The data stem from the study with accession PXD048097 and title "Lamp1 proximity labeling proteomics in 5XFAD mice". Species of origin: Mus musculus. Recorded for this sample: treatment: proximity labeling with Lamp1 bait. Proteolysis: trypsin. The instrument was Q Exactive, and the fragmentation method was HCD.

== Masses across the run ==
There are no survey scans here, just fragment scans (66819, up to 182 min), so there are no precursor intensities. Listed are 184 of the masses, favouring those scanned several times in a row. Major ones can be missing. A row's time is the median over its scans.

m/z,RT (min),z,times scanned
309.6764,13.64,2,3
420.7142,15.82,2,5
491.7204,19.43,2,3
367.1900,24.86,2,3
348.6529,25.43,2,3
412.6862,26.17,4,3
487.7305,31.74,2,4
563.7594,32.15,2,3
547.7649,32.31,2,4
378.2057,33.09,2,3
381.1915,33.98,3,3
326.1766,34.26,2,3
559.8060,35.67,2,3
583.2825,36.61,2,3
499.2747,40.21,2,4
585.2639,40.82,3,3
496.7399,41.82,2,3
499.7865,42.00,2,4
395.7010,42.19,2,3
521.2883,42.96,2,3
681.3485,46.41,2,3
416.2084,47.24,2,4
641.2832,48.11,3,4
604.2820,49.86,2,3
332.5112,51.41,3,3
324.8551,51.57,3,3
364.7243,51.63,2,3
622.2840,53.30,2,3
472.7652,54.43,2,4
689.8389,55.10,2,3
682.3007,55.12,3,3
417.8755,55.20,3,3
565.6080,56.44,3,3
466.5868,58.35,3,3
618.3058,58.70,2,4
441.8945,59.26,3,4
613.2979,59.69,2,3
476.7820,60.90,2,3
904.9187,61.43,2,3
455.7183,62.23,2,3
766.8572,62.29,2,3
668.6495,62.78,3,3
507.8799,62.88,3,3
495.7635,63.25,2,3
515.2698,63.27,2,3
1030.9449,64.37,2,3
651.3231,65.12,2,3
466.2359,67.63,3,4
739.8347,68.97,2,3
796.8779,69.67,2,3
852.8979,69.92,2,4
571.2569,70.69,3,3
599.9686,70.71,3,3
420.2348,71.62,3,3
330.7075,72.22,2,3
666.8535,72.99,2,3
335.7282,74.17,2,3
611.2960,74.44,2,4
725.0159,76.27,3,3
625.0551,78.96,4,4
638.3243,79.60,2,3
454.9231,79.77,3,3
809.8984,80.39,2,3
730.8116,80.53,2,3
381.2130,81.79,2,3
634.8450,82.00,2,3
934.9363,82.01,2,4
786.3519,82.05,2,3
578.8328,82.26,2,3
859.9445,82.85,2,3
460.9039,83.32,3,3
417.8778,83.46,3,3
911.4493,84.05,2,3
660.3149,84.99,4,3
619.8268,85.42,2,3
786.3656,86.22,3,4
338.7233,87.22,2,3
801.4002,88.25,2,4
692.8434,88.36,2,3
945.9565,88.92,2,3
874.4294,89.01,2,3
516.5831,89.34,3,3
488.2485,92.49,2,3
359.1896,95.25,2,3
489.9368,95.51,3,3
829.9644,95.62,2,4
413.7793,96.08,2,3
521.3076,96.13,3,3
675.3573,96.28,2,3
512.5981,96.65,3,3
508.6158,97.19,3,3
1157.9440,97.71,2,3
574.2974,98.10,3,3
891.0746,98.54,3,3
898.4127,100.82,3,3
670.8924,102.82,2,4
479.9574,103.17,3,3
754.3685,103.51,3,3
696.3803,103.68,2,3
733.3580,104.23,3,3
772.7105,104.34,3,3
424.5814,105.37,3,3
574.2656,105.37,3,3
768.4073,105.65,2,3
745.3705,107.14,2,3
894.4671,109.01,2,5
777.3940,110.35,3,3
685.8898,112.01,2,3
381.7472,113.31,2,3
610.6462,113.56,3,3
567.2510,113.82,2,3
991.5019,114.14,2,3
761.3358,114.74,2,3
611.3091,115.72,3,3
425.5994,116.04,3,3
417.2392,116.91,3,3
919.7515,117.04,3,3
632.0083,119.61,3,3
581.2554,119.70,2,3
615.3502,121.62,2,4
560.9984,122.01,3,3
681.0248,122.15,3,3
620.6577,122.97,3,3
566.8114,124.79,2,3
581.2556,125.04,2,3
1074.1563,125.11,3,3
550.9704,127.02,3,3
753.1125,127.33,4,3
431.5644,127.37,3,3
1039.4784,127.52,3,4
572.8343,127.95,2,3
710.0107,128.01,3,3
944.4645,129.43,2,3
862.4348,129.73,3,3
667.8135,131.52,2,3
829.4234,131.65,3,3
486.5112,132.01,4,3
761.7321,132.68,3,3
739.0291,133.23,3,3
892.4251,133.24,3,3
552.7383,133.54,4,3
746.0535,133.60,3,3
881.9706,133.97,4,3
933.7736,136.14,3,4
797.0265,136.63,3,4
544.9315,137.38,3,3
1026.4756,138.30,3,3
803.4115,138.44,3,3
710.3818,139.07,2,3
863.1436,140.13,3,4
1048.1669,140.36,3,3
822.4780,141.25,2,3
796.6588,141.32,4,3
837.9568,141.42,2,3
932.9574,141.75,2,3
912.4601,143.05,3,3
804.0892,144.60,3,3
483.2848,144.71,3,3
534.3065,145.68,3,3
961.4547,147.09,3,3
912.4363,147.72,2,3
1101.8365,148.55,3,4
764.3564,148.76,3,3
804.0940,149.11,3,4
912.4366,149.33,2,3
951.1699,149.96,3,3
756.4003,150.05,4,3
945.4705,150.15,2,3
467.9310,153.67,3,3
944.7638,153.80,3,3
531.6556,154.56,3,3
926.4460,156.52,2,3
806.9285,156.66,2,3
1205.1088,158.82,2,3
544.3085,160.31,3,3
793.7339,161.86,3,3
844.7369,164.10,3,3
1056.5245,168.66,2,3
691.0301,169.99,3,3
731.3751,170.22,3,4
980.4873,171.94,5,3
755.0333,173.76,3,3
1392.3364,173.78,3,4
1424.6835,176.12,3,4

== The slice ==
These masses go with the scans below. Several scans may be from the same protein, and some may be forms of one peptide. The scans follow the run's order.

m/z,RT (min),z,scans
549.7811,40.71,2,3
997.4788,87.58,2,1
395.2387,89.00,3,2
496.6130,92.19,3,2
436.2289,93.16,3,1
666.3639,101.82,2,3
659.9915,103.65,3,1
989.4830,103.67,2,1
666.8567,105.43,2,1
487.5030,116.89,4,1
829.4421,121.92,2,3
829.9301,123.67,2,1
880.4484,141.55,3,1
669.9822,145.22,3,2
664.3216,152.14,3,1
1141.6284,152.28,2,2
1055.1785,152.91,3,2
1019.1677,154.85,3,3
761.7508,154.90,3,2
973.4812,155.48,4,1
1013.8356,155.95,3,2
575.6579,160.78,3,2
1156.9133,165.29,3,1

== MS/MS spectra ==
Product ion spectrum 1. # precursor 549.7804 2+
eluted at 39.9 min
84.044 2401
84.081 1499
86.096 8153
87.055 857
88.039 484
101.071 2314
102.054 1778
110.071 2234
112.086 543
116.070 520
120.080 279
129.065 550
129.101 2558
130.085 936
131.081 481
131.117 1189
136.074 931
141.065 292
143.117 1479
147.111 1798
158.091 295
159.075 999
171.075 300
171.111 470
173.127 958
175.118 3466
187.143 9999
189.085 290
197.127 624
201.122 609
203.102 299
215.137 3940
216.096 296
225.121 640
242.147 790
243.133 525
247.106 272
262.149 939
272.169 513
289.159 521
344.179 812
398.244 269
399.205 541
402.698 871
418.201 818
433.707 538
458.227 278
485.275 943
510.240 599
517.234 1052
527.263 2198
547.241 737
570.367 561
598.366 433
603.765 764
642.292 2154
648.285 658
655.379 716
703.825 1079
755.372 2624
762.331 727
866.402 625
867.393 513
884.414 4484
Interpreted peaks:
immonium E-H2O	84.044
immonium L/I	86.096
immonium Q	101.071
immonium E	102.054
immonium H	110.071
immonium R-NH3	112.086
y1-NH3	158.091
y1	175.118
a2	187.143
b2-H2O	197.127
b2	215.137
internal-LE-H2O	225.121
internal-LE	243.133
y2	262.149
b3	344.179
y3	399.205
y7-H2O^2+	433.707
y4-NH3	510.240
y4	527.263
y5	642.292
y6	755.372
y7-H2O	866.402
y7-NH3	867.393
y7	884.414
Rank 1: TLELN[+0.9840]QHSR, 0.99
Protein: Acetyl-CoA carboxylase 1 (Acaca, Q5SWU9)

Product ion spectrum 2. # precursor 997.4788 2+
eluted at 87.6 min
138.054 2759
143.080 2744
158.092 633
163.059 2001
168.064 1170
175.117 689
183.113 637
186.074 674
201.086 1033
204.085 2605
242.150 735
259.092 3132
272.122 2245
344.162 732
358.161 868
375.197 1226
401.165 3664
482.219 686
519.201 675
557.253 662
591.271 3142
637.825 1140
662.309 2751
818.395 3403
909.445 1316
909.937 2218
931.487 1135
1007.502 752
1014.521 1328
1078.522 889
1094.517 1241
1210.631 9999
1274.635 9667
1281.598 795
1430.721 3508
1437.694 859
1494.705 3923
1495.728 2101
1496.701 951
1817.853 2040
Interpreted peaks:
b2	143.080
internal-AE	201.086
internal-EE	259.092
b3	272.122
internal-PVM[+15.9949]	344.162
internal-EEV	358.161
y5	375.197
b4	401.165
b5-H2O	482.219
b6	557.253
y7	591.271
y13^2+	637.825
y8	662.309
y9	818.395
y10	931.487
y11-CH4SO	1014.521
y11	1078.522
y13-CH4SO	1210.631
y13	1274.635
y15-CH4SO	1430.721
y14	1437.694
y15	1494.705
Rank 1: AAEEVGYPVM[+15.9949]IK[+27.9949]ASEGGGGK, 0.90
Protein: Acetyl-CoA carboxylase 1 (Acaca, Q5SWU9)

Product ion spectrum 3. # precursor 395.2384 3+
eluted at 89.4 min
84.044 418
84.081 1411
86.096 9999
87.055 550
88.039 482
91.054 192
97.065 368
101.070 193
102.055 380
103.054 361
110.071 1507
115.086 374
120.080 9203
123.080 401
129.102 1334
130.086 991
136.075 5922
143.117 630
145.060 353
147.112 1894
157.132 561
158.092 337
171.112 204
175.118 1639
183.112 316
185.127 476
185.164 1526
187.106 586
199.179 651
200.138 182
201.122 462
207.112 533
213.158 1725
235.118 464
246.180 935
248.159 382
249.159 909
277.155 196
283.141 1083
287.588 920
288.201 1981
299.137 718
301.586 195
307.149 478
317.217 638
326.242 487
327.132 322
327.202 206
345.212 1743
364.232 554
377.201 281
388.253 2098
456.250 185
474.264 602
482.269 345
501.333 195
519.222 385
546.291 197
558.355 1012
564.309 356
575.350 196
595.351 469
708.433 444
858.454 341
Interpreted peaks:
immonium K-NH3	84.081
immonium L/I	86.096
immonium N	87.055
y1-H2O	129.102
y1-NH3	130.086
y1	147.112
a2	185.164
b2	213.158
y2	246.180
y3	317.217
b3	326.242
y4	388.253
y5	501.333
y6	558.355
y9	858.454
Rank 1: VLIANN[+0.9840]GIAAVK, 0.75; else VLIAN[+0.9840]NGIAAVK, 0.20
Localization is not certain.
Protein: Acetyl-CoA carboxylase 1 (Acaca, Q5SWU9) (or a close relative)

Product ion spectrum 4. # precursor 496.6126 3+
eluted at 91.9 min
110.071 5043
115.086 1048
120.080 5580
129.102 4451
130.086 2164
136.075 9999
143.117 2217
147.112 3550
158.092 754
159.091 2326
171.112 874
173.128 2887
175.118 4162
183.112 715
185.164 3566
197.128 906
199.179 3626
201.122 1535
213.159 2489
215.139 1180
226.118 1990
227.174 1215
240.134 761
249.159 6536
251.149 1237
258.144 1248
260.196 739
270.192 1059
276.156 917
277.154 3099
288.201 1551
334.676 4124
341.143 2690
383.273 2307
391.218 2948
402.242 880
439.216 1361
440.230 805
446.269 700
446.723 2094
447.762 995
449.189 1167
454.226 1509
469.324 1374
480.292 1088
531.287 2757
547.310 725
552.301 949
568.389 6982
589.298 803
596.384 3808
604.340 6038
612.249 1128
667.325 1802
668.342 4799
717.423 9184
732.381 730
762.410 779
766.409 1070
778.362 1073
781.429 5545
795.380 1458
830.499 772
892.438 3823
Interpreted peaks:
y1-H2O	129.102
y1-NH3	130.086
immonium Y	136.075
y1	147.112
b4^2+	249.159
y2-H2O	258.144
b2	270.192
y2	276.156
internal-PQD	341.143
b3	383.273
b7-H2O^2+	402.242
y3	439.216
y7^2+	446.723
internal-PQDL	454.226
b4-NH3	480.292
y4	552.301
a5	568.389
b5	596.384
y5	667.325
y6-NH3	778.362
y6	795.380
y7	892.438
Rank 1: RILNVPQDLYEK, 0.99
Protein: Acetyl-CoA carboxylase 1 (Acaca, Q5SWU9)

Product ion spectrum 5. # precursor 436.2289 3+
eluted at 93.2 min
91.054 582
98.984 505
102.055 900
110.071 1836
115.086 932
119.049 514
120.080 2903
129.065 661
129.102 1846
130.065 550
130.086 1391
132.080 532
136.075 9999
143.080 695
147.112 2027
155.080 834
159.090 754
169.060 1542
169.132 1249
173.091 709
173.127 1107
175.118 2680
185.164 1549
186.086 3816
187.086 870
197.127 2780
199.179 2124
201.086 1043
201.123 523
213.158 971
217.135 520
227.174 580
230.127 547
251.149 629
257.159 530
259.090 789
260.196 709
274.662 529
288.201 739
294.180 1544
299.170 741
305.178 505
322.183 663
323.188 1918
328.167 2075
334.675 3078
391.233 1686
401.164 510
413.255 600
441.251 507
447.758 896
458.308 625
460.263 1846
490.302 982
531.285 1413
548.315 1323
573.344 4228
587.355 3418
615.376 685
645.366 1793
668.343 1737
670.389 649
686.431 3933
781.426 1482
Relative to scan 2, the neutral mass is about 687.28 Da lighter. Recurring here: scan 2's b2 and b4. Shifted by that mass, divided by the ion's charge: scan 2's y11 to 391.233 (y3 here), y13 to 587.355 (y5 here), y13^2+ to 294.180 (y5^2+ here).
Interpreted peaks:
immonium E	102.055
a2	115.086
y1-H2O	129.102
y1-NH3	130.086
immonium Y	136.075
b2	143.080
y1	147.112
y2	260.196
y5^2+	294.180
internal-PVM	328.167
y3	391.233
b4	401.164
internal-PVMI	441.251
y4	490.302
y5	587.355
Rank 1: AAEEVGYPVMIK, 0.99
Protein: Acetyl-CoA carboxylase 1 (Acaca, Q5SWU9)

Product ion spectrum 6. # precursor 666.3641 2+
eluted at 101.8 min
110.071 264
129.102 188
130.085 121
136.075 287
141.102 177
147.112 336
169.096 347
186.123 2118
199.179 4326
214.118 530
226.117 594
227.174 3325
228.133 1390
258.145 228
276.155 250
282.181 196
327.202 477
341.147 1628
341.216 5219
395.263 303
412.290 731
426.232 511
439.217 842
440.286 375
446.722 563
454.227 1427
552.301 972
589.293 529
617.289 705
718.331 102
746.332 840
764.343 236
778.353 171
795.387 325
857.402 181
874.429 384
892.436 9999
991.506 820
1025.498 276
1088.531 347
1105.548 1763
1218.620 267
Relative to scan 4, the neutral mass is about 156.10 Da lighter. The peaks in common include scan 4's y1, y2, y3, y4, y6, y7 and y7^2+. Moved by the same mass: that scan's b3 to 227.174 (b2 here), b5 to 440.286 (b4 here).
Interpreted peaks:
y1-H2O	129.102
y1-NH3	130.085
immonium Y	136.075
y1	147.112
internal-NV-CO	186.123
a2	199.179
internal-NV	214.118
internal-PQ	226.117
b2	227.174
internal-LN	228.133
y2-H2O	258.145
y2	276.155
internal-LNV	327.202
internal-PQD	341.147
b3	341.216
a4	412.290
y3	439.217
b4	440.286
y7^2+	446.722
internal-PQDL	454.227
y4	552.301
internal-PQDLY	617.289
internal-PQDLYE	746.332
y6-NH3	778.353
y6	795.387
y7-H2O	874.429
y7	892.436
y8	991.506
y9-NH3	1088.531
y9	1105.548
y10	1218.620
Rank 1: ILNVPQDLYEK, 0.99
Protein: Acetyl-CoA carboxylase 1 (Acaca, Q5SWU9)

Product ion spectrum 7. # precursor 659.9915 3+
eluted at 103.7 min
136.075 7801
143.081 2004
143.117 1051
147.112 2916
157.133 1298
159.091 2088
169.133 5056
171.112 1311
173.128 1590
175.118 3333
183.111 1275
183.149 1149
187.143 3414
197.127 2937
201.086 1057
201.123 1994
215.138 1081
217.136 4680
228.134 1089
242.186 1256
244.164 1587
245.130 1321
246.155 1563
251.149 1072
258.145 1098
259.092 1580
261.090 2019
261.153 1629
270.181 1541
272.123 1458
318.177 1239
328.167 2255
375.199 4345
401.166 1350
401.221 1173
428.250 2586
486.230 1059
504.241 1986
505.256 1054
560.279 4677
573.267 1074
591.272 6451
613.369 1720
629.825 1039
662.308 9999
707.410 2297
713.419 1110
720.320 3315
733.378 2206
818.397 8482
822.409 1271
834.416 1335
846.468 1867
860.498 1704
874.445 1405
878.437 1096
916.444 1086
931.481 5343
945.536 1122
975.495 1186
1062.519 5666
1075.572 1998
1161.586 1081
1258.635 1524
Against scan 2, this peptide measures about 15.99 Da lighter. Shared peaks include scan 2's b2, b3, b4, y5, y7, y8, y9 and y10. Moved by the same mass, divided by the ion's charge: scan 2's y11 to 1062.519, y13 to 1258.635, y13^2+ to 629.825.
Interpreted peaks:
immonium Y	136.075
b2	143.081
y1	147.112
internal-PV-CO	169.133
internal-PV	197.127
internal-AE	201.086
internal-MI-CO	217.136
internal-K[+27.9949]A	228.134
internal-IK[+27.9949]-CO	242.186
internal-MI	245.130
internal-EE	259.092
y3	261.153
internal-IK[+27.9949]	270.181
b3	272.123
y4	318.177
internal-PVM	328.167
y5	375.199
b4	401.166
internal-MIK[+27.9949]	401.221
internal-IK[+27.9949]AS	428.250
y6-H2O	486.230
y6	504.241
y7-H2O	573.267
y7	591.272
y13^2+	629.825
y8	662.308
b7	720.320
y9	818.397
b9	916.444
y10	931.481
y11	1062.519
y12	1161.586
y13	1258.635
Rank 1: AAEEVGYPVMIK[+27.9949]ASEGGGGK, 0.90
Protein: Acetyl-CoA carboxylase 1 (Acaca, Q5SWU9)

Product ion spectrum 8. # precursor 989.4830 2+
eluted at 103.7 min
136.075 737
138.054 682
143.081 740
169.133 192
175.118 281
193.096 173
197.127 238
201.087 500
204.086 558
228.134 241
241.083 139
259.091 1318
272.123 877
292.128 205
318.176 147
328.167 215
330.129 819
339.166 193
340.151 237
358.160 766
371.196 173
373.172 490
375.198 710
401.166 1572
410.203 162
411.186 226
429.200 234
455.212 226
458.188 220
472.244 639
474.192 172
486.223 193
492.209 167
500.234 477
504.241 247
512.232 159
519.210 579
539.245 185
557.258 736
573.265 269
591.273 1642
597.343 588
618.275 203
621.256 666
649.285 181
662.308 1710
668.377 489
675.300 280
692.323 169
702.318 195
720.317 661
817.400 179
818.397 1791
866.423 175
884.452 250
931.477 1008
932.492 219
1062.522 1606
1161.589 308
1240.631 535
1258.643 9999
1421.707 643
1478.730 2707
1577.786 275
The same neutral mass as scan 7, at another charge and at about the same time. The peaks in common include scan 7's y6, y7, y8, y9, y10, y11, y12 and y13.
Interpreted peaks:
immonium Y	136.075
b2	143.081
internal-PV-CO	169.133
internal-PV	197.127
internal-AE	201.087
internal-K[+27.9949]A	228.134
internal-EE-H2O	241.083
internal-EE	259.091
b3	272.123
y4	318.176
internal-PVM	328.167
internal-AEE	330.129
internal-EEV-H2O	340.151
internal-EEV	358.160
a4	373.172
y5	375.198
b4	401.166
b5	500.234
y6	504.241
b6-H2O	539.245
b6	557.258
y7-H2O	573.265
y7	591.273
internal-PVMIK[+27.9949]	597.343
y8	662.308
internal-PVMIK[+27.9949]A	668.377
a7	692.323
b7	720.317
y9	818.397
y10	931.477
y11	1062.522
y12	1161.589
y13-H2O	1240.631
y13	1258.643
y14	1421.707
y15	1478.730
y16	1577.786
Rank 1: AAEEVGYPVMIK[+27.9949]ASEGGGGK, 0.90
Protein: Acetyl-CoA carboxylase 1 (Acaca, Q5SWU9)

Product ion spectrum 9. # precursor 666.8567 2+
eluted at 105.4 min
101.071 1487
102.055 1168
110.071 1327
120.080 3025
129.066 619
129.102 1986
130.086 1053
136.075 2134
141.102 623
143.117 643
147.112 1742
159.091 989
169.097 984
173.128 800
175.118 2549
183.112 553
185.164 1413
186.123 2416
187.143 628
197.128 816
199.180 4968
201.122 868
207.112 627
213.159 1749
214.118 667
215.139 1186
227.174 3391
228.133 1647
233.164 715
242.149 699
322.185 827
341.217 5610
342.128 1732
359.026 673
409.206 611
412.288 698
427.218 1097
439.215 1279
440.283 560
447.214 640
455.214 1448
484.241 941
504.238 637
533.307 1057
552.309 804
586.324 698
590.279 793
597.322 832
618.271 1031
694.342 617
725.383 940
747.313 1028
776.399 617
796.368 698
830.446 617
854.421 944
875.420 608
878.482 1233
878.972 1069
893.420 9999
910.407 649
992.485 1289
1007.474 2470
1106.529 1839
Compared with scan 6, this peptide measures about 0.99 Da heavier. Shared peaks include that scan's b2, b3, b4, y1 and y3. Shifted by that mass, divided by the ion's charge: that scan's y6 to 796.368, y7 to 893.420, y7^2+ to 447.214, y8 to 992.485, y9 to 1106.529.
Interpreted peaks:
immonium E	102.055
y1-H2O	129.102
y1-NH3	130.086
immonium Y	136.075
y1	147.112
internal-NV-CO	186.123
internal-VP	197.128
a2	199.180
internal-NV	214.118
b2	227.174
internal-LN	228.133
b3	341.217
internal-PQ[+0.9840]D	342.128
a4	412.288
y3	439.215
b4	440.283
y7^2+	447.214
internal-PQ[+0.9840]DL	455.214
internal-PQ[+0.9840]DLY	618.271
internal-PQ[+0.9840]DLYE	747.313
y6	796.368
y7	893.420
y8	992.485
y9	1106.529
Rank 1: ILNVPQ[+0.9840]DLYEK, 0.98
Protein: Acetyl-CoA carboxylase 1 (Acaca, Q5SWU9)

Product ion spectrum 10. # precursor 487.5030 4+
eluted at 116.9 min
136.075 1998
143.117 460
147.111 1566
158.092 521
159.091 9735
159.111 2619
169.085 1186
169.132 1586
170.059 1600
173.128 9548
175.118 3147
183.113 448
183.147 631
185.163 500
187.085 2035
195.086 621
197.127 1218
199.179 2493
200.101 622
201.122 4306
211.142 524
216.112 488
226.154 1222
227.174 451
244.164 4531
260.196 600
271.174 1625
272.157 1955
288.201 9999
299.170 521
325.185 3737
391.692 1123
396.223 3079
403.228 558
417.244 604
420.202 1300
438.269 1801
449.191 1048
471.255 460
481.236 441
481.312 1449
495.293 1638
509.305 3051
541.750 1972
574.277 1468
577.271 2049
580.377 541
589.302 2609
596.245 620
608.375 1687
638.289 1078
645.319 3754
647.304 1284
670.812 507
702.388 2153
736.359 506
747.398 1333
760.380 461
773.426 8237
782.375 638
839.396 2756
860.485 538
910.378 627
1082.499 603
Interpreted peaks:
y1	147.111
immonium W	159.091
a2	183.147
b2	211.142
y2-H2O	226.154
y2	244.164
internal-VQA	299.170
internal-PVQ	325.185
y7^2+	391.692
internal-PVQA	396.223
y8^2+	420.202
b4	438.269
a5	481.312
internal-PVQAV	495.293
b5	509.305
y10^2+	541.750
y5	574.277
y11^2+	577.271
a6	580.377
b6	608.375
y6	645.319
y7	782.375
y8	839.396
y10	1082.499
Rank 1: IPVQAVWAGWGHASENPK, 0.99
Protein: Acetyl-CoA carboxylase 1 (Acaca, Q5SWU9) (or a close relative)

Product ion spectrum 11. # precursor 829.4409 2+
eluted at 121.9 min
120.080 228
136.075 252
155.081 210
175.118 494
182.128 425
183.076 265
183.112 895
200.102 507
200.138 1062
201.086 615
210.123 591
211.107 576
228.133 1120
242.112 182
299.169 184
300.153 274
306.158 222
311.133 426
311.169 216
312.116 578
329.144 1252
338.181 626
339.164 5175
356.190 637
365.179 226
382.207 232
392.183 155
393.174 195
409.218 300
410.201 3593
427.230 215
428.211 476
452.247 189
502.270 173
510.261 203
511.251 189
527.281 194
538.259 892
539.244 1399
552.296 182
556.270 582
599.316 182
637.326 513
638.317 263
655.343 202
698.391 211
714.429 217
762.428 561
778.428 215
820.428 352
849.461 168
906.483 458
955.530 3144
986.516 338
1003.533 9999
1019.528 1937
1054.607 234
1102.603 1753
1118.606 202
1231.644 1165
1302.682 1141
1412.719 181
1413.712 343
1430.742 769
Interpreted peaks:
immonium F	120.080
internal-PG	155.081
y1	175.118
internal-AE-H2O	183.076
internal-QA	200.102
a2	200.138
internal-AE	201.086
b2-H2O	210.123
b2-NH3	211.107
b2	228.133
internal-PGS	242.112
internal-VQA	299.169
internal-AEV	300.153
y2	306.158
internal-QAE-H2O	311.133
internal-QAE	329.144
b3-H2O	338.181
b3-NH3	339.164
b3	356.190
b4-H2O	409.218
b4-NH3	410.201
b4	427.230
internal-VQAE	428.211
internal-PGSPI	452.247
y9^2+	502.270
b5-H2O	538.259
b5-NH3	539.244
y4	552.296
b5	556.270
internal-PGSPIF	599.316
b6-H2O	637.326
b6-NH3	638.317
b6	655.343
y6	762.428
precursor-H2O^2+	820.428
y7	849.461
y8	906.483
y9-NH3	986.516
y9	1003.533
y10	1102.603
y11	1231.644
y12	1302.682
y13-H2O	1412.719
y13-NH3	1413.712
y13	1430.742
Rank 1: QVQAEVPGSPIFVMR, 0.99
Protein: Acetyl-CoA carboxylase 1 (Acaca, Q5SWU9)

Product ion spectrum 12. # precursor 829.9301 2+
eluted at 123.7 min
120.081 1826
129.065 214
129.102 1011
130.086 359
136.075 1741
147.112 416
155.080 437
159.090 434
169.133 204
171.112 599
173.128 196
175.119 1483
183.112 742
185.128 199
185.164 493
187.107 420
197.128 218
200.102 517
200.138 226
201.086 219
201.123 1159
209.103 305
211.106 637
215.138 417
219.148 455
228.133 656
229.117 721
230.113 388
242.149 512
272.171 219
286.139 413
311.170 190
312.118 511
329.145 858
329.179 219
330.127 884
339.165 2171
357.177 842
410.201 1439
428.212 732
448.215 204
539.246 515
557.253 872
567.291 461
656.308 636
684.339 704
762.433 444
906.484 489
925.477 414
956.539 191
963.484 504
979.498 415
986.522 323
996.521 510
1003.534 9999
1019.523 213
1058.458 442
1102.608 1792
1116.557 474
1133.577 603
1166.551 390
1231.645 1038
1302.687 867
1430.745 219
Compared with scan 11, this peptide measures about 0.98 Da heavier. Shared peaks include that scan's y1, y6, y8, y9, y10, y11, y12 and y13. Moved by the same mass: that scan's b2 to 229.117, b3 to 357.177, b4 to 428.212, b5 to 557.253.
Interpreted peaks:
immonium F	120.081
internal-PG	155.080
internal-VP-CO	169.133
y1	175.119
internal-VP	197.128
internal-QA	200.102
internal-VQ-CO	200.138
internal-AE	201.086
a2	201.123
b2-H2O	211.106
internal-VQ	228.133
b2	229.117
internal-QAE	329.145
a3	329.179
b3-H2O	339.165
b3	357.177
b4-H2O	410.201
b4	428.212
b5-H2O	539.246
b5	557.253
y6	762.433
y8	906.484
y9-NH3	986.522
y9	1003.534
y10	1102.608
y11	1231.645
y12	1302.687
y13	1430.745
Rank 1: Q[+0.9840]VQAEVPGSPIFVMR, 0.99
Protein: Acetyl-CoA carboxylase 1 (Acaca, Q5SWU9)

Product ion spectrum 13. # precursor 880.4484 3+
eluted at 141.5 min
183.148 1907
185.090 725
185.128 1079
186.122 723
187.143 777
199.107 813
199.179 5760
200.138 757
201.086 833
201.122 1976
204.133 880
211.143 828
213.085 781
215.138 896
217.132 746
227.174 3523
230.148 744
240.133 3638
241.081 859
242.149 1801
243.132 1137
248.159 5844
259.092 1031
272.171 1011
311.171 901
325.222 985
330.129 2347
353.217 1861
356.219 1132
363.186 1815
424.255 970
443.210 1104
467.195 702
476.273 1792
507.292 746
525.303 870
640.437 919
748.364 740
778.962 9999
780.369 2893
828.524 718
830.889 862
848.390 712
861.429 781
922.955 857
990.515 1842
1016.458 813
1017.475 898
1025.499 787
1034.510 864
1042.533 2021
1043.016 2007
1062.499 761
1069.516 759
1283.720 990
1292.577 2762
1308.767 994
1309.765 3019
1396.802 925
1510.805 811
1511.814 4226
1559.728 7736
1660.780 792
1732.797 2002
Interpreted peaks:
a2	199.179
b2	227.174
internal-APA	240.133
internal-APAA	311.171
internal-EEA	330.129
internal-PAAI	353.217
b3	356.219
internal-PAAIA	424.255
internal-IEEA	443.210
internal-PAAIAT	525.303
y6	748.364
y13^2+	780.369
y14^2+	830.889
y16^2+	922.955
y8	1016.458
y19^2+	1042.533
y20-NH3^2+	1069.516
y10	1292.577
y13	1559.728
y14	1660.780
Rank 1: IIEEAPAAIATPAVFEHME[+14.0157]QC[+57.0215]AVK, 0.25; else IIEEAPAAIATPAVFEHMEQC[+57.0215]AVK[+14.0157], 0.15
Localization is not certain.
Protein: Acetyl-CoA carboxylase 1 (Acaca, Q5SWU9), if the peptide is right

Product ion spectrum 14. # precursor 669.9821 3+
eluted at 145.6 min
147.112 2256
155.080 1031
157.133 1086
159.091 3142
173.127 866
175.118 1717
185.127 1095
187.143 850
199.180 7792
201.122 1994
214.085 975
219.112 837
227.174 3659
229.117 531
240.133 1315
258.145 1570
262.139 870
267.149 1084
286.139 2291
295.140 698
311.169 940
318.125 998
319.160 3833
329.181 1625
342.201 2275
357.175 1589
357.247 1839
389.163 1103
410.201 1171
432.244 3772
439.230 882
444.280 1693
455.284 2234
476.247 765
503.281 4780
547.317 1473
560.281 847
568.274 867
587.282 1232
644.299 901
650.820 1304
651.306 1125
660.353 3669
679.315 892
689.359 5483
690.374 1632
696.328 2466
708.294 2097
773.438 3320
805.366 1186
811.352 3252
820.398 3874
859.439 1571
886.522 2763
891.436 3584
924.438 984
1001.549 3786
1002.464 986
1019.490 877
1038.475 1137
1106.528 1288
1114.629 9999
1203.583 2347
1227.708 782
Interpreted peaks:
y1	147.112
immonium W	159.091
a3	258.145
y2	262.139
b3	286.139
y3	319.160
a4	329.181
b4	357.175
internal-AMW	389.163
internal-PPSQ	410.201
y4	432.244
y5	503.281
b6-CH4SO	587.282
b7-CH4SO	644.299
y12^2+	650.820
y6	689.359
b7	708.294
y7	820.398
y8	891.436
y9-NH3	1002.464
y9	1019.490
y10	1106.528
y11	1203.583
Rank 1: N[+0.9840]GIAFM[+15.9949]GPPSQAMWALGDK, 0.95
Protein: Acetyl-CoA carboxylase 1 (Acaca, Q5SWU9)

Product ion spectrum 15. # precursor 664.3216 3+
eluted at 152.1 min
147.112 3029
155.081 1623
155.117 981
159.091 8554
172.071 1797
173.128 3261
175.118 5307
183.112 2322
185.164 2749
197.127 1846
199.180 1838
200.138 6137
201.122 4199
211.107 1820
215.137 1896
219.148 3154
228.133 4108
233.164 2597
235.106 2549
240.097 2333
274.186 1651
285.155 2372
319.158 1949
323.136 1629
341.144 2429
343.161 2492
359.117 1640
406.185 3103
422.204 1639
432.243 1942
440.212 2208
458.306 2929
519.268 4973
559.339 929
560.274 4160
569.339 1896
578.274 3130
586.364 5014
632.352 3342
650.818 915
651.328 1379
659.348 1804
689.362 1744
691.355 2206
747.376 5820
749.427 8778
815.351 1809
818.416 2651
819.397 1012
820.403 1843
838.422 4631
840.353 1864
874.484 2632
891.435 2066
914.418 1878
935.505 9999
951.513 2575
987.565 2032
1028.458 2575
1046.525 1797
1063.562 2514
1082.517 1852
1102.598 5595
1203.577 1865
Relative to scan 14, the neutral mass is about 16.98 Da lighter. Shared peaks include that scan's y1, y3, y4, y6, y7, y8, y11 and y12^2+.
Interpreted peaks:
y1	147.112
immonium W	159.091
b2	172.071
b3	285.155
y3	319.158
y4	432.243
y12^2+	650.818
y6	689.362
y7	820.403
y8	891.435
y11	1203.577
Rank 1: NGIAFMGPPSQAMWALGDK, 0.99
Protein: Acetyl-CoA carboxylase 1 (Acaca, Q5SWU9)
Probable second peptide in the scan: VDVHFC[+57.0215]GVNFADILAC[+57.0215]R, 3+, precursor 664.99. Ions: y1 175.118, y3 406.185, y4 519.268, y5 632.352, y6 747.376, b7 815.351, y7 818.416, b8 914.418, b9 1028.458

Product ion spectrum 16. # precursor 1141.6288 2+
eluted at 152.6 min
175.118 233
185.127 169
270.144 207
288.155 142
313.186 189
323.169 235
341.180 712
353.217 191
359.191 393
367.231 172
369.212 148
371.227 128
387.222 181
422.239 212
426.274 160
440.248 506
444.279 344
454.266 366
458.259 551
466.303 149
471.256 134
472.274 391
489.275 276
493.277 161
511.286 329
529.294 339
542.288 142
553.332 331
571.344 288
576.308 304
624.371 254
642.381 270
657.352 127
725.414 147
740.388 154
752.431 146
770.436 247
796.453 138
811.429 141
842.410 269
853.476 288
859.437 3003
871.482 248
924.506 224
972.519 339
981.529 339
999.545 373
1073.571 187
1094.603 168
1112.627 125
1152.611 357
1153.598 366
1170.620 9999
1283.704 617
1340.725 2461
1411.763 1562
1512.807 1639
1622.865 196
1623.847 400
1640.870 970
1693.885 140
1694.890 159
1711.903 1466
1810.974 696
Interpreted peaks:
y1	175.118
b2	185.127
internal-SSI-H2O	270.144
internal-SSI	288.155
b4-H2O	341.180
b4	359.191
internal-GIPT	369.212
internal-SIVA	371.227
internal-SSIV	387.222
a5	444.279
b5-H2O	454.266
b5	472.274
y5	489.275
b6-H2O	553.332
b6	571.344
y6	576.308
b7-H2O	624.371
b7	642.381
b8-H2O	752.431
b8	770.436
y8-NH3	842.410
b9-H2O	853.476
y8	859.437
b9	871.482
b10-H2O	924.506
y9	972.519
b11-H2O	981.529
b11	999.545
y10	1073.571
b12	1112.627
y11-H2O	1152.611
y11-NH3	1153.598
y11	1170.620
y12	1283.704
y13	1340.725
y14	1411.763
y15	1512.807
y16-H2O	1622.865
y16-NH3	1623.847
y16	1640.870
y17-H2O	1693.885
y17-NH3	1694.890
y17	1711.903
y18	1810.974
Rank 1: IASSIVAQTAGIPTLPWSGSGLR, 0.99
Protein: Acetyl-CoA carboxylase 1 (Acaca, Q5SWU9)

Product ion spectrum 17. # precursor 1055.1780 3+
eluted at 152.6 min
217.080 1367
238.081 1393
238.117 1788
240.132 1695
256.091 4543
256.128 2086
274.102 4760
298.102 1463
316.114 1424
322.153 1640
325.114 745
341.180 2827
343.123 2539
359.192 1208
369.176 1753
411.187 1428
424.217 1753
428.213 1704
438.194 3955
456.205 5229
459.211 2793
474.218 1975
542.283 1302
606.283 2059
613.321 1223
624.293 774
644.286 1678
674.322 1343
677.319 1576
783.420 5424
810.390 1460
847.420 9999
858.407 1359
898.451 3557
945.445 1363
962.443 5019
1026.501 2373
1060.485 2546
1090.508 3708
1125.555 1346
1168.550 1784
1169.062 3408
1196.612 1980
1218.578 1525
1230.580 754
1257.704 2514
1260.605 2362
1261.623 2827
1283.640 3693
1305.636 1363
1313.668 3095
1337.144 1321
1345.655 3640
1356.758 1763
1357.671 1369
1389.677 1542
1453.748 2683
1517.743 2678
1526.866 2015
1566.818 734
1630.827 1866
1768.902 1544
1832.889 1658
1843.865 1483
Interpreted peaks:
internal-DT	217.080
internal-SPA-H2O	238.117
b3-H2O	256.091
internal-SPA	256.128
b3	274.102
y2	322.153
b4-H2O	369.176
y7^2+	424.217
b5-H2O	456.205
y3	459.211
b5	474.218
y4-CH4SO	542.283
y4	606.283
y5-CH4SO	613.321
b7-H2O	624.293
y12^2+	674.322
y5	677.319
y7-CH4SO	783.420
b9-H2O	810.390
y7	847.420
y8-CH4SO	898.451
y8	962.443
y9-CH4SO	1026.501
y9	1090.508
y22^2+	1168.550
y11-CH4SO	1196.612
y11	1260.605
y24^2+	1261.623
y12-CH4SO	1283.640
y26-NH3^2+	1337.144
y26^2+	1345.655
y14-CH4SO	1453.748
y14	1517.743
y15	1630.827
y17-CH4SO	1768.902
y17	1832.889
Rank 1: EGSLSPASVSSDTLSDLGISGLQDGLAFHM[+15.9949]R, 0.99
Protein: Acetyl-CoA carboxylase 1 (Acaca, Q5SWU9)

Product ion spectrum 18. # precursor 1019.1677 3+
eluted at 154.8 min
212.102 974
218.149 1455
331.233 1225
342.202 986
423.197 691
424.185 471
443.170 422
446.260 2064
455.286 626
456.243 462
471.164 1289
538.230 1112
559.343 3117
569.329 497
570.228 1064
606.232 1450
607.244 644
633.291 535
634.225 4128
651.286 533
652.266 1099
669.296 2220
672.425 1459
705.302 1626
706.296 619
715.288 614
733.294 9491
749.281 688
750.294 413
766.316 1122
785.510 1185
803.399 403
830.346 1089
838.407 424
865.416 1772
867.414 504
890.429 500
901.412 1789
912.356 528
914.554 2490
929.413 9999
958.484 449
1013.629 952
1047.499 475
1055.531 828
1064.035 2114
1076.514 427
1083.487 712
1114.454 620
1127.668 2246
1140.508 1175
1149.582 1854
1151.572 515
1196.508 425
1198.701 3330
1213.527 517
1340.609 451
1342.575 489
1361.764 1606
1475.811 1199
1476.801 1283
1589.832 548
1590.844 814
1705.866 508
Interpreted peaks:
internal-PN	212.102
y2	218.149
y3	331.233
internal-VEL	342.202
internal-PGGPN	423.197
a4	443.170
y4	446.260
internal-VELI	455.286
internal-NVEL	456.243
b4	471.164
y5	559.343
b5-CH4SO	570.228
a5	606.232
b5	634.225
b6-CH4SO	669.296
y6	672.425
a6	705.302
b6-H2O	715.288
b6	733.294
y7	785.510
b7	830.346
b8-CH4SO	865.416
y8	914.554
b8	929.413
y17^2+	958.484
y9	1013.629
y20-NH3^2+	1055.531
y20^2+	1064.035
b11-CH4SO	1076.514
b10	1083.487
y10	1127.668
b11	1140.508
y11	1198.701
y12	1361.764
y13	1475.811
y14	1590.844
Rank 1: M[+15.9949]ADHYVPVPGGPNNN[+0.9840]NYANVELILDIAK, 0.25; else M[+15.9949]ADHYVPVPGGPNNNN[+0.9840]YANVELILDIAK, 0.25; else M[+15.9949]ADHYVPVPGGPN[+0.9840]NNNYANVELILDIAK, 0.25; else M[+15.9949]ADHYVPVPGGPNN[+0.9840]NNYANVELILDIAK, 0.25
Localization is not certain.
Protein: Acetyl-CoA carboxylase 1 (Acaca, Q5SWU9)

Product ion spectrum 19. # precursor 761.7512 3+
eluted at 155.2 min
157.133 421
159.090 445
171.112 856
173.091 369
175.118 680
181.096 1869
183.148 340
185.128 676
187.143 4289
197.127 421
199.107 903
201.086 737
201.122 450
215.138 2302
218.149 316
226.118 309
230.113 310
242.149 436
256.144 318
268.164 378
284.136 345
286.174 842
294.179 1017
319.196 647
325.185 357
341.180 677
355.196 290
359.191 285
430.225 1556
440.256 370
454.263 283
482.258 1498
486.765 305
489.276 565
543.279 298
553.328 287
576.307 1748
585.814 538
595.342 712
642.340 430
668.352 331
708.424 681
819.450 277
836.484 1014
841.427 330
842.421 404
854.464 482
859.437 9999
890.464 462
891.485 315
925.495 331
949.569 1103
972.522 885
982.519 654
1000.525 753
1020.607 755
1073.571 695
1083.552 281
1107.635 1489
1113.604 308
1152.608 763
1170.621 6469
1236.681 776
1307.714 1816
Against scan 16, this peptide measures about 0.99 Da heavier. Shared peaks include scan 16's b4, y1, y5, y6, y8, y9, y10 and y11. Shifted by that mass: that scan's b11 to 1000.525, b12 to 1113.604.
Interpreted peaks:
a2	157.133
immonium W	159.090
internal-VA	171.112
internal-TA	173.091
y1	175.118
internal-PT-H2O	181.096
b2	185.128
internal-TL-CO	187.143
internal-TL-H2O	197.127
internal-PT	199.107
internal-AQ[+0.9840]	201.086
internal-SI	201.122
internal-TL	215.138
internal-TAG	230.113
internal-AGI	242.149
internal-PW-CO	256.144
internal-GIP	268.164
internal-PW	284.136
b4-H2O	341.180
b4	359.191
y8^2+	430.225
b5-H2O	454.263
y9^2+	486.765
y5	489.276
b6-H2O	553.328
y6	576.307
y11^2+	585.814
y8-H2O	841.427
b9-H2O	854.464
y8	859.437
b10-H2O	925.495
y9	972.522
b11-H2O	982.519
b11	1000.525
y10	1073.571
b12	1113.604
y11-H2O	1152.608
y11	1170.621
Rank 1: IASSIVAQ[+0.9840]TAGIPTLPWSGSGLR, 0.85
Protein: Acetyl-CoA carboxylase 1 (Acaca, Q5SWU9)

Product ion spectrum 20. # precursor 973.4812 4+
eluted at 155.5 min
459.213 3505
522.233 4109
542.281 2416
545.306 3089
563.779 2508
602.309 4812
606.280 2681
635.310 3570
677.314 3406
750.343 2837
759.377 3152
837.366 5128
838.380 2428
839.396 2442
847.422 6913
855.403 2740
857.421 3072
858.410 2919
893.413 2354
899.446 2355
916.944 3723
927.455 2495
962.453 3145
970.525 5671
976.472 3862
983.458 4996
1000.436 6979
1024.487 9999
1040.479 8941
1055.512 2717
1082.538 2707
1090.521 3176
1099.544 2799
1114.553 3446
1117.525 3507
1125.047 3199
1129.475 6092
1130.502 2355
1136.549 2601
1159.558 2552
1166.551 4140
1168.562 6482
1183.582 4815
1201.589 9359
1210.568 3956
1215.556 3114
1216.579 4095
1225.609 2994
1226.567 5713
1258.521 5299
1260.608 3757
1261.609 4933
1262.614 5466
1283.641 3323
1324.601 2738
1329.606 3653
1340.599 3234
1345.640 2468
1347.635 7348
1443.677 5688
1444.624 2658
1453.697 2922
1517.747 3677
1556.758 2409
Compared with scan 17, this peptide measures about 727.38 Da heavier. Shared peaks include that scan's y7, y8, y9, y11, y14, y22^2+, y24^2+ and y26^2+. Shifted by that mass: scan 17's b5 to 1201.589 (b11 here).
Interpreted peaks:
y3	459.213
y4-CH4SO	542.281
y10^2+	602.309
y4	606.280
y5	677.314
y14^2+	759.377
y7	847.422
b7	857.421
y17^2+	916.944
y8	962.453
b9-H2O	983.458
y9	1090.521
b10	1114.553
y21^2+	1125.047
y22-H2O^2+	1159.558
y22^2+	1168.562
b11-H2O	1183.582
b11	1201.589
y11	1260.608
y24^2+	1261.609
y12-CH4SO	1283.641
y26^2+	1345.640
y12	1347.635
y13-NH3	1443.677
y14	1517.747
Rank 1: LDLEEKEGSLSPASVSSDTLSDLGISGLQDGLAFHM[+15.9949]R, 0.90
Protein: Acetyl-CoA carboxylase 1 (Acaca, Q5SWU9)

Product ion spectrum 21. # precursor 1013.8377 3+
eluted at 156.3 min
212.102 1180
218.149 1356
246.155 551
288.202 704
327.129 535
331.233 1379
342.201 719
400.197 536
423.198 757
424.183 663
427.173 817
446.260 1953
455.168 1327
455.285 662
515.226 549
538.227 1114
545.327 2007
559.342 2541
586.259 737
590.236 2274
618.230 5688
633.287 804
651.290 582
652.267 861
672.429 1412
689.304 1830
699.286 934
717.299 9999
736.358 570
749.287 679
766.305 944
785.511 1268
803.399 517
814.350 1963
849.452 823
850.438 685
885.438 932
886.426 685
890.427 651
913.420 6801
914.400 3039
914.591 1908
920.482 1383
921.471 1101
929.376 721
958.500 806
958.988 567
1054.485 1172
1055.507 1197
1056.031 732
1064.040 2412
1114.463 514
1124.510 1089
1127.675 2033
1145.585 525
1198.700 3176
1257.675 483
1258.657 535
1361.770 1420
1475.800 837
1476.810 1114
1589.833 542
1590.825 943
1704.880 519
Interpreted peaks:
internal-PN	212.102
y2	218.149
y3	331.233
internal-VEL	342.201
internal-HYV	400.197
internal-PGGPN	423.198
a4	427.173
y4	446.260
b4	455.168
internal-VELI	455.285
internal-DHYV	515.226
y5	559.342
a5	590.236
b5	618.230
y6	672.429
a6	689.304
b6-H2O	699.286
b6	717.299
y7	785.511
b7	814.350
b8	913.420
y17^2+	958.500
y20-NH3^2+	1055.507
y20^2+	1064.040
b11	1124.510
y10	1127.675
y11	1198.700
y12	1361.770
y13	1475.800
y13 isotope	1476.810
y14	1590.825
y15	1704.880
Rank 1: MADHYVPVPGGPNNN[+0.9840]NYANVELILDIAK, 0.45; else MADHYVPVPGGPNN[+0.9840]NNYANVELILDIAK, 0.25; else MADHYVPVPGGPNNNN[+0.9840]YANVELILDIAK, 0.20; else MADHYVPVPGGPN[+0.9840]NNNYANVELILDIAK, 0.10
Localization is not certain.
Protein: Acetyl-CoA carboxylase 1 (Acaca, Q5SWU9)

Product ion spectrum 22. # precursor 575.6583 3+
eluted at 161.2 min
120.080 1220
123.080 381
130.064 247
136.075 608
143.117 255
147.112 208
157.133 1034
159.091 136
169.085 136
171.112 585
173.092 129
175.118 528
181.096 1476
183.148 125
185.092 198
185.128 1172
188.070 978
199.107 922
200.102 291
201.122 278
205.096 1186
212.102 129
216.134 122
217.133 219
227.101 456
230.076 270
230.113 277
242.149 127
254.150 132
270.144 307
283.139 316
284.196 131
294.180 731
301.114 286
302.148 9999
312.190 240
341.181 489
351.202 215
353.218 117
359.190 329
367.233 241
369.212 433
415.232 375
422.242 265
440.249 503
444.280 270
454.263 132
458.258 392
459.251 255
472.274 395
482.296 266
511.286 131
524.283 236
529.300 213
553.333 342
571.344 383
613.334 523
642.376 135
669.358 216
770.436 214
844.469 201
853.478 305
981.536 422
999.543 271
Compared with scan 16, the neutral mass is about 557.29 Da lighter. Shared peaks include that scan's b2, b4, b5, b6, b7, b8 and b11. Shifted by that mass: scan 16's y8 to 302.148 (y2 here), y9 to 415.232 (y3 here), y11 to 613.334 (y5 here).
Interpreted peaks:
internal-VA-CO	143.117
a2	157.133
immonium W	159.091
internal-VA	171.112
internal-TA	173.092
internal-PT-H2O	181.096
b2	185.128
internal-PT	199.107
internal-AQ	200.102
internal-SI	201.122
y1	205.096
internal-QT-H2O	212.102
internal-QT	230.113
internal-AGI	242.149
b3-H2O	254.150
internal-IVA	284.196
internal-IPT-H2O	294.180
y2	302.148
internal-IPT	312.190
b4-H2O	341.181
b4	359.190
internal-GIPT	369.212
y3	415.232
a5	444.280
b5-H2O	454.263
b5	472.274
b6-H2O	553.333
b6	571.344
y5	613.334
b7	642.376
b8	770.436
b9-H2O	853.478
b11-H2O	981.536
b11	999.543
Rank 1: IASSIVAQTAGIPTLPW, 0.99
Protein: Acetyl-CoA carboxylase 1 (Acaca, Q5SWU9)

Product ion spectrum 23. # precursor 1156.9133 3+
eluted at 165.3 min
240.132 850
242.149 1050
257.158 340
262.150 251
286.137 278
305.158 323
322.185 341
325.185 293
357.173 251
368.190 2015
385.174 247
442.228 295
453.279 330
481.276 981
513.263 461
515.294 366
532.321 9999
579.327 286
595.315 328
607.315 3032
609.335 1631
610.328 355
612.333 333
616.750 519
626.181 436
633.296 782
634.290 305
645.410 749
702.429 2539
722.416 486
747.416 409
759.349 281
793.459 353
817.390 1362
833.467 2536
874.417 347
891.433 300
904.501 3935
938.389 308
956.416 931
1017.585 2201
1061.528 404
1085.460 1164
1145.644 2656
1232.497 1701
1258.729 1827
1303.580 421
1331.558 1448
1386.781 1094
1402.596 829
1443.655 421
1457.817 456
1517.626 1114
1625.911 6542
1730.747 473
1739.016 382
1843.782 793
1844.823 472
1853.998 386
Interpreted peaks:
internal-PAA	240.132
b2	242.149
internal-VAD	286.137
y2-NH3	305.158
y2	322.185
internal-NLP	325.185
internal-QVE	357.173
internal-PAAQ	368.190
internal-DVNL	442.228
internal-PAAQL	481.276
y4-NH3	515.294
y4	532.321
b5	607.315
internal-PAAQLQ	609.335
b10^2+	616.750
internal-PC[+47.9847]TEM[+15.9949]	626.181
y5	645.410
y6	702.429
y7	833.467
y8	904.501
b8-H2O	938.389
b8	956.416
y9	1017.585
b9	1085.460
y10	1145.644
b10	1232.497
y11	1258.729
b11	1331.558
y12	1386.781
b12	1402.596
y13	1457.817
b13	1517.626
y15	1625.911
b15	1730.747
y16	1739.016
Rank 1: LQVEHPC[+47.9847]TEM[+15.9949]VADVNLPAAQLQIAMGIPLFR, 0.85
Protein: Acetyl-CoA carboxylase 1 (Acaca, Q5SWU9)

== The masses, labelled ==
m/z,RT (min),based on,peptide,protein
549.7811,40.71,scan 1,TLELN[+0.9840]QHSR,Acaca
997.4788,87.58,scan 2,AAEEVGYPVM[+15.9949]IK[+27.9949]ASEGGGGK,Acaca
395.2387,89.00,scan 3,VLIANN[+0.9840]GIAAVK (site uncertain),Acaca (or a close relative)
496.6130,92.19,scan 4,RILNVPQDLYEK,Acaca
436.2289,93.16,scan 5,AAEEVGYPVMIK,Acaca
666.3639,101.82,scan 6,ILNVPQDLYEK,Acaca
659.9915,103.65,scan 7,AAEEVGYPVMIK[+27.9949]ASEGGGGK,Acaca
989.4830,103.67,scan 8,AAEEVGYPVMIK[+27.9949]ASEGGGGK,Acaca
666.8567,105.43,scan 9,ILNVPQ[+0.9840]DLYEK,Acaca
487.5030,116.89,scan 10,IPVQAVWAGWGHASENPK,Acaca (or a close relative)
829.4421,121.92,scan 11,QVQAEVPGSPIFVMR,Acaca
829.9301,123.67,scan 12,Q[+0.9840]VQAEVPGSPIFVMR,Acaca
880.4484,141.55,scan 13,IIEEAPAAIATPAVFEHME[+14.0157]QC[+57.0215]AVK (only a guess),"Acaca, if the peptide is right"
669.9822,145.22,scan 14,N[+0.9840]GIAFM[+15.9949]GPPSQAMWALGDK,Acaca
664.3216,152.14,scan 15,NGIAFMGPPSQAMWALGDK,Acaca
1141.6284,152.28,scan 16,IASSIVAQTAGIPTLPWSGSGLR,Acaca
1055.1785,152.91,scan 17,EGSLSPASVSSDTLSDLGISGLQDGLAFHM[+15.9949]R,Acaca
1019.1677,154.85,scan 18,M[+15.9949]ADHYVPVPGGPNNN[+0.9840]NYANVELILDIAK (site uncertain),Acaca
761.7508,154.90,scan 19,IASSIVAQ[+0.9840]TAGIPTLPWSGSGLR,Acaca
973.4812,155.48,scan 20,LDLEEKEGSLSPASVSSDTLSDLGISGLQDGLAFHM[+15.9949]R,Acaca
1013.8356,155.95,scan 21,MADHYVPVPGGPNNN[+0.9840]NYANVELILDIAK (site uncertain),Acaca
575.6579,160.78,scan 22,IASSIVAQTAGIPTLPW,Acaca
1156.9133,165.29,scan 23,LQVEHPC[+47.9847]TEM[+15.9949]VADVNLPAAQLQIAMGIPLFR,Acaca

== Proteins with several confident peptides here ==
- Scans 1, 2, 3, 4, 5, 6, 7, 8, 9, 10, 11, 12, 14, 15, 16, 17, 18, 19, 20, 21, 22 and 23: 15 peptides of Acetyl-CoA carboxylase 1 (Acaca, Q5SWU9). These scans cover residues 10-18, 39-75, 120-131, 170-197, 199-216, 224-265, 276-287, 299-318, 335-349 and 441-471 of its 2345 residues. 2 of the peptides could also come from a close relative. Scan 13 may belong here too.